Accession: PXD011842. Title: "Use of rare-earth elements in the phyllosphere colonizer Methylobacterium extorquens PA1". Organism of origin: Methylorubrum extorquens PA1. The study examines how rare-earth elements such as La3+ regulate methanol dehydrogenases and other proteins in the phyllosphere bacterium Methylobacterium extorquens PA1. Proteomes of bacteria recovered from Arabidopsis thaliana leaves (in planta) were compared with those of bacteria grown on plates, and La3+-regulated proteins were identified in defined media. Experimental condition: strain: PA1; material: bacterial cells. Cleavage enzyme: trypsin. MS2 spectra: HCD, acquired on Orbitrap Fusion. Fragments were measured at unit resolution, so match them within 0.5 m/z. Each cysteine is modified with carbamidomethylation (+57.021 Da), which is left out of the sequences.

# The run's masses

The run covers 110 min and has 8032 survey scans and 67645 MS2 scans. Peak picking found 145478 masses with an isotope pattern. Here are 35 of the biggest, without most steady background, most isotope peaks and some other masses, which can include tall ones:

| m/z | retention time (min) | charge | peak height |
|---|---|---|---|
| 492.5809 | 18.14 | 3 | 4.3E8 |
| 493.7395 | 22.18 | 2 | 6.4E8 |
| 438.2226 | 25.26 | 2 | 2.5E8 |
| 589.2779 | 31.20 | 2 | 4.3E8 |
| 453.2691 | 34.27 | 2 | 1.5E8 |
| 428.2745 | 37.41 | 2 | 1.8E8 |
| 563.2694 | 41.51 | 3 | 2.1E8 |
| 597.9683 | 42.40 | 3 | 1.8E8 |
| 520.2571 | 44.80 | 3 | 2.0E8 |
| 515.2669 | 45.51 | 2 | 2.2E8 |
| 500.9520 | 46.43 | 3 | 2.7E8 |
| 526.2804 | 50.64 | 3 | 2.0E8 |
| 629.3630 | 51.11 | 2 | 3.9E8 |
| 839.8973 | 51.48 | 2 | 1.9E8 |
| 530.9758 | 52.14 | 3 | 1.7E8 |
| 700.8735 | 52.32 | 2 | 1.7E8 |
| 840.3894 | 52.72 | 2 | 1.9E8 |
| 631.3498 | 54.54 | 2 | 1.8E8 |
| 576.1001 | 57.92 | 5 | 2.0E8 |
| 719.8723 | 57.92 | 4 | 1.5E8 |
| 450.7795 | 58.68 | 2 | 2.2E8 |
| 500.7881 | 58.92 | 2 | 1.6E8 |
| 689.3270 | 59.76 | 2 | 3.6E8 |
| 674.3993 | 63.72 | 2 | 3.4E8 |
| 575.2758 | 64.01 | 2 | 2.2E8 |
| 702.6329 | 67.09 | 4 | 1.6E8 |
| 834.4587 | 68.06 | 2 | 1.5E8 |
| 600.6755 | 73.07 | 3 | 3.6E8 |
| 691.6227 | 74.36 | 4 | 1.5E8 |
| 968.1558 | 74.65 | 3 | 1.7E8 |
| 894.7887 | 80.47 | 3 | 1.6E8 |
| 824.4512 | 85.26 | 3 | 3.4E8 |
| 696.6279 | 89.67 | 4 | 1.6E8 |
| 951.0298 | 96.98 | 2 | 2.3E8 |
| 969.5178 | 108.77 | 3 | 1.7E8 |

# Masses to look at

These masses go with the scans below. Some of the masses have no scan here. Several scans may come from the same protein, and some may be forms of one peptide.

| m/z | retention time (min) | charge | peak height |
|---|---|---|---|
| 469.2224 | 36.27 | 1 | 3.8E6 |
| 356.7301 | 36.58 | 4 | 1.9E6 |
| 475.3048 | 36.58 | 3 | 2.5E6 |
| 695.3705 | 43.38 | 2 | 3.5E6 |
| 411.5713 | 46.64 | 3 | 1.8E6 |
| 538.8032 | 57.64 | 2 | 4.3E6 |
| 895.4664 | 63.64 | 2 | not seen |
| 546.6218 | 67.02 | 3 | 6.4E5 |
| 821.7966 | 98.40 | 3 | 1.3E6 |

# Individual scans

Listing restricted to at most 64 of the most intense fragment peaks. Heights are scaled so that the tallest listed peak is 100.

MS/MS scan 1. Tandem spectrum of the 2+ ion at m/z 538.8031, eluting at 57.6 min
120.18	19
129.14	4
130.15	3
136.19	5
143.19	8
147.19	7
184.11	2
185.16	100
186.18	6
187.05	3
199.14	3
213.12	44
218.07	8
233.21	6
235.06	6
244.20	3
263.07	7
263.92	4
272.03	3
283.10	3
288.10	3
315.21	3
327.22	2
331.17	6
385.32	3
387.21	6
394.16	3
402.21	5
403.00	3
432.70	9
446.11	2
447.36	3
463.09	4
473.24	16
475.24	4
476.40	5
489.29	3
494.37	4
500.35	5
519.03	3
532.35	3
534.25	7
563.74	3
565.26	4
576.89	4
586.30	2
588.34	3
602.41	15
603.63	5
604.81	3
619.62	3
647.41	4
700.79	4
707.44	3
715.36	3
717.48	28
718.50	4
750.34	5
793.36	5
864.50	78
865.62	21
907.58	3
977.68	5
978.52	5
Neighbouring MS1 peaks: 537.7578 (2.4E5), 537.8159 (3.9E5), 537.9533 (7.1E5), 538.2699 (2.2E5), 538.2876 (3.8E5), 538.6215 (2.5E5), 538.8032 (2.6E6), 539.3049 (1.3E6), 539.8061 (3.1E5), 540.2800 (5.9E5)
Peptide: VLFDEAAIAK
Confidence: near certain
Lower-ranked matches: none
From: Hypoxanthine phosphoribosyltransferase (hpt, A0A2N9AQD2, Methylorubrum extorquens)
Peaks accounted for:
immonium F	120.18
y1-H2O	129.14
y1	147.19
a2	185.16
b2	213.12
y2	218.07
y3	331.17
y4-NH3	385.32
y4	402.21
y8++	432.70
a4	447.36
y5	473.24
b4	475.24
b5-H2O	586.30
y6	602.41
y7	717.48
y8	864.50
y8 M+1	865.62
y9	977.68

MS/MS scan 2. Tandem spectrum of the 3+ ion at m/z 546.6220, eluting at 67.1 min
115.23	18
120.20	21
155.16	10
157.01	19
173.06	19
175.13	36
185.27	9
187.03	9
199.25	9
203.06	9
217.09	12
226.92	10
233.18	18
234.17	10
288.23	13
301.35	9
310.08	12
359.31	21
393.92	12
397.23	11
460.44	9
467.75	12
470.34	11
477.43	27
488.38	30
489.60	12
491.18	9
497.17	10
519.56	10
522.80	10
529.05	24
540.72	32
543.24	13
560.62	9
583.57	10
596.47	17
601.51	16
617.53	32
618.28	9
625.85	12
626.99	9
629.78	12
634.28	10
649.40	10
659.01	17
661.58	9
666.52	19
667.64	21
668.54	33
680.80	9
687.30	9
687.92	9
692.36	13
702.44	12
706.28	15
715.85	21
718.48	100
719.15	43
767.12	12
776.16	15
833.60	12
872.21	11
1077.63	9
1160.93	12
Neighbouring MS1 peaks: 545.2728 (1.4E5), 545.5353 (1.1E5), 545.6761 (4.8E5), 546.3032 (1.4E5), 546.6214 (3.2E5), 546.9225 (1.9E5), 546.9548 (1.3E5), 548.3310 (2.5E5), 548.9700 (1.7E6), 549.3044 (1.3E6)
Peptide: SDTTLRFDTLEALR
Confidence: near certain
Lower-ranked matches: none
From: Pantothenate synthetase (panC, A0A2N9ASB0, Methylorubrum extorquens)
Peaks accounted for:
immonium F	120.20
y1 or a2	175.13
b2	203.06
y2	288.23
y5++	301.35
y3	359.31
y4-H2O	470.34
y4	488.38
b9++	519.56
precursor-H2O+++	540.72
y5	601.51
y10++	617.53
y6	702.44
y12++	718.48
y13++	776.16

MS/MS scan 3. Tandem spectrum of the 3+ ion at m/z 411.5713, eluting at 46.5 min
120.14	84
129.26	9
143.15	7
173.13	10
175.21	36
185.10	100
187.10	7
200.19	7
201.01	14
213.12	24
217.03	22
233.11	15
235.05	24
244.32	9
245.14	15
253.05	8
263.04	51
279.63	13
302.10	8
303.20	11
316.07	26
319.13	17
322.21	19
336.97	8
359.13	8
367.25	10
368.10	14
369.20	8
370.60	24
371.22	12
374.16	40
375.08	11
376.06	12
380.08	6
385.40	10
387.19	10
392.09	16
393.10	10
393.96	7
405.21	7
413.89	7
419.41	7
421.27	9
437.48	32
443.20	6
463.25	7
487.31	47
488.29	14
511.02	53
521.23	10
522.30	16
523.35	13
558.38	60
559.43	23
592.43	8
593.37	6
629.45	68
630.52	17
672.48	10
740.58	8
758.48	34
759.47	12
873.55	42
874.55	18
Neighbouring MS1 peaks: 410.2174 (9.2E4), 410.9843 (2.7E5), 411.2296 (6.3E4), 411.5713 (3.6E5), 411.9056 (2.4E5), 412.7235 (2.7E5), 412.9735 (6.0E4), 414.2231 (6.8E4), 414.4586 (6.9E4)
Relative to scan 1, this peptide measures about 156.10 Da heavier. Recurring here: that scan's b2. Shifted by that mass: that scan's y1 to 303.20 (y2 here), y3 to 487.31 (y4 here), y4 to 558.38 (y5 here), y5 to 629.45 (y6 here), y6 to 758.48 (y7 here).
Peptide: VLFDEAAIAKR
Confidence: near certain
Lower-ranked matches: none
From: Hypoxanthine phosphoribosyltransferase (hpt, A0A2N9AQD2, Methylorubrum extorquens)
Peaks accounted for:
immonium F	120.14
y1	175.21
a2	185.10
b2	213.12
y4++	244.32
y5++	279.63
y2	303.20
y3 or b7++	374.16
y7++	380.08
b8-H2O++	421.27
y8++	437.48
y4	487.31
y4 M+1	488.29
y9++	511.02
y5	558.38
y5 M+1	559.43
y6	629.45
y6 M+1	630.52
y7	758.48
y7 M+1	759.47
y8	873.55
y8 M+1	874.55

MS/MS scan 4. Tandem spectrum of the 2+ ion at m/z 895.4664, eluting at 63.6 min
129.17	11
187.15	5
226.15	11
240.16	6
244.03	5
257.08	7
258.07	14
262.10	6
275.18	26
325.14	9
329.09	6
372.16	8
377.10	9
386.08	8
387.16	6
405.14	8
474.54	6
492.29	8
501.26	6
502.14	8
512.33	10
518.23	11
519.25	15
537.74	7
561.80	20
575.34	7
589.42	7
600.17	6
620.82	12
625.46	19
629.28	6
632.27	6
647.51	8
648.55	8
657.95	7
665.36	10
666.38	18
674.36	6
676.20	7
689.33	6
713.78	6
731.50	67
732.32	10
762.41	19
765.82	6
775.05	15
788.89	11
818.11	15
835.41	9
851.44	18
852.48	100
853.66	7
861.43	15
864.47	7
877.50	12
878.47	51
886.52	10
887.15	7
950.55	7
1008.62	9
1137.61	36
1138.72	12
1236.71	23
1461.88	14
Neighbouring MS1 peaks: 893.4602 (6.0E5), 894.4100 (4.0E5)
Peptide: AGLSPQVEFVHLSSYR
Confidence: near certain
Lower-ranked matches: none
From: Hypoxanthine phosphoribosyltransferase (hpt, A0A2N9AQD2, Methylorubrum extorquens)
Peaks accounted for:
b2	129.17
y4	512.33
y5 or a7	625.46
y12++	731.50
y6	762.41
y13++	775.05
y7	861.43
precursor-H2O++	886.52
y8	1008.62
y9	1137.61
y9 M+1	1138.72
y10	1236.71
y12	1461.88

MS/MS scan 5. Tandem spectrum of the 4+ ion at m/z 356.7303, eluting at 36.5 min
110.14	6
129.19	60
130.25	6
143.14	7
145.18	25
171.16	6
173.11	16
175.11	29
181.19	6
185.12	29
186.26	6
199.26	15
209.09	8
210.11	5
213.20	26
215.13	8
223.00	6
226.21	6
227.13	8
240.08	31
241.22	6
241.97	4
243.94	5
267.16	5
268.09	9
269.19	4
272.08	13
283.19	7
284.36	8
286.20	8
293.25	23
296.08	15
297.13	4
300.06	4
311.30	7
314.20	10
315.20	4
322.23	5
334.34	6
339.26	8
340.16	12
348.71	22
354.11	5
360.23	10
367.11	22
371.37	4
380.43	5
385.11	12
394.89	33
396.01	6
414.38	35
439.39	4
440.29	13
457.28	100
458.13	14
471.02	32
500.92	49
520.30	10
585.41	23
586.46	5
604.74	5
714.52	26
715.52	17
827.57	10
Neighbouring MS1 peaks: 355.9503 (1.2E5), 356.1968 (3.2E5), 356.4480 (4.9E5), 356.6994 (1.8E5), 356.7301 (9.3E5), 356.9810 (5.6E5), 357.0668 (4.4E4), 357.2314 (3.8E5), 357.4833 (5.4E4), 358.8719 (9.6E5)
Peptide: VLTAVLLEKPGKR
Confidence: near certain
Lower-ranked matches: none
From: Hypoxanthine phosphoribosyltransferase (hpt, A0A2N9AQD2, Methylorubrum extorquens)
Peaks accounted for:
y1	175.11
a2	185.12
b2	213.20
a3 or y2-NH3	286.20
y5++	293.25
b3	314.20
y6-H2O++	348.71
y3	360.23
b4	385.11
y7++	414.38
y4-NH3	440.29
y4	457.28
y4 M+1	458.13
y8++	471.02
y9++	520.30
y5	585.41
y5 M+1	586.46
y6	714.52
y7	827.57

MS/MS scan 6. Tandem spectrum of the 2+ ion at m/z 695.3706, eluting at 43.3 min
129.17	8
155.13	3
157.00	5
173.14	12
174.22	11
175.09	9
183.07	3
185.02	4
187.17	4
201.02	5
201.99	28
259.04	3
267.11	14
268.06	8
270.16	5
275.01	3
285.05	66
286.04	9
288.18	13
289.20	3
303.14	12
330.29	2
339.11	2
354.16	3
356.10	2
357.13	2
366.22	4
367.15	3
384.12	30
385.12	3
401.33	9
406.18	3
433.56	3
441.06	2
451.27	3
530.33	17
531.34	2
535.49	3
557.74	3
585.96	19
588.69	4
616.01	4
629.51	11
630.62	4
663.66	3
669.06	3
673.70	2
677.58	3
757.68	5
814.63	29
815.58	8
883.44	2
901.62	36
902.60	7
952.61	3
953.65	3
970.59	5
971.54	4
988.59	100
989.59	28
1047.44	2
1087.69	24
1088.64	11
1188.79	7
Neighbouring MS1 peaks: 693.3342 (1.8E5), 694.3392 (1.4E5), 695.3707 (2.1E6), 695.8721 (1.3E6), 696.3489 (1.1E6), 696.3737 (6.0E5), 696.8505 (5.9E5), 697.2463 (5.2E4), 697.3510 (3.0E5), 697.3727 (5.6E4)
Peptide: NSTVSSGQVEILR
Confidence: near certain
Lower-ranked matches: none
From: Hypoxanthine phosphoribosyltransferase (hpt, A0A2N9AQD2, Methylorubrum extorquens)
Peaks accounted for:
b2-NH3	185.02
b2	201.99
y2-H2O	270.16
b3-H2O	285.05
y2	288.18
b3	303.14
b4-H2O	384.12
y3	401.33
y8++	451.27
y4	530.33
y4 M+1	531.34
y11-H2O++	585.96
y5	629.51
y5 M+1	630.62
y6	757.68
y7	814.63
y7 M+1	815.58
y8-H2O	883.44
y8	901.62
y8 M+1	902.60
y9-H2O	970.59
y9	988.59
y10	1087.69
y10 M+1	1088.64
y11	1188.79

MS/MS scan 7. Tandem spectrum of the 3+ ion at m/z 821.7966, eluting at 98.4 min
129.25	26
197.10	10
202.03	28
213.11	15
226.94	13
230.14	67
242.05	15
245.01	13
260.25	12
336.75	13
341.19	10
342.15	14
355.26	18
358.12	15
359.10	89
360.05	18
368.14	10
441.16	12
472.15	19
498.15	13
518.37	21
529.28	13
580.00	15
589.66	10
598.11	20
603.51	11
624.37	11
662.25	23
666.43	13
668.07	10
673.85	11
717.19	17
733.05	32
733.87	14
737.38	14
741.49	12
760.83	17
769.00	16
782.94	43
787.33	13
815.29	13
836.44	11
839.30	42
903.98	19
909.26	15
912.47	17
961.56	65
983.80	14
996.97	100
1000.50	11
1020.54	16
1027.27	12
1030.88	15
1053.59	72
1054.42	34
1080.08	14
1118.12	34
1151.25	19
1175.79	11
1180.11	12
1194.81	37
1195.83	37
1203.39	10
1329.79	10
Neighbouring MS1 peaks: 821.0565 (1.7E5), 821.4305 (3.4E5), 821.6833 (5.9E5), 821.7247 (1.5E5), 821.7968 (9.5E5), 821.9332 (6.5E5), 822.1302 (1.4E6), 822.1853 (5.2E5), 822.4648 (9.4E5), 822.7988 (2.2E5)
Peptide: NDELADEIVAAKPENLLVVAVLK
Confidence: very likely
Lower-ranked matches: none
From: Hypoxanthine phosphoribosyltransferase (hpt, A0A2N9AQD2, Methylorubrum extorquens)
Peaks accounted for:
a2	202.03
b2-NH3	213.11
b2	230.14
y2	260.25
y3-H2O or b3-H2O	341.19
b3-NH3 or y3-NH3	342.15
y3 or b3	359.10
b4	472.15
y5	529.28
y11++	598.11
y12++	662.25
y14++	733.05
y7	741.49
y15++	782.94
b7	787.33
y16++	839.30
y17++	903.98
y18++	961.56
y19++	996.97
y21++	1118.12
y11	1194.81

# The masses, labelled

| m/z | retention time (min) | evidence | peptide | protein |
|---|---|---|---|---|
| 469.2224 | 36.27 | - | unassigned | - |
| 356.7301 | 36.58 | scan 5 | VLTAVLLEKPGKR | hpt |
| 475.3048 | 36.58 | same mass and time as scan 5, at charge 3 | VLTAVLLEKPGKR | hpt |
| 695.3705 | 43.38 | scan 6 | NSTVSSGQVEILR | hpt |
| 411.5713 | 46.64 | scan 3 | VLFDEAAIAKR | hpt |
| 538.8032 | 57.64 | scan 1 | VLFDEAAIAK | hpt |
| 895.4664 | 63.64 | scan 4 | AGLSPQVEFVHLSSYR | hpt |
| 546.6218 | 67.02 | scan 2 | SDTTLRFDTLEALR | panC |
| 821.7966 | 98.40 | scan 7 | NDELADEIVAAKPENLLVVAVLK | hpt |

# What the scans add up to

- Scans 1, 3, 4, 5, 6 and 7: 6 peptides of Hypoxanthine phosphoribosyltransferase (hpt, A0A2N9AQD2, Methylorubrum extorquens). These scans cover residues 35-68, 84-112 and 151-163 of its 214 residues.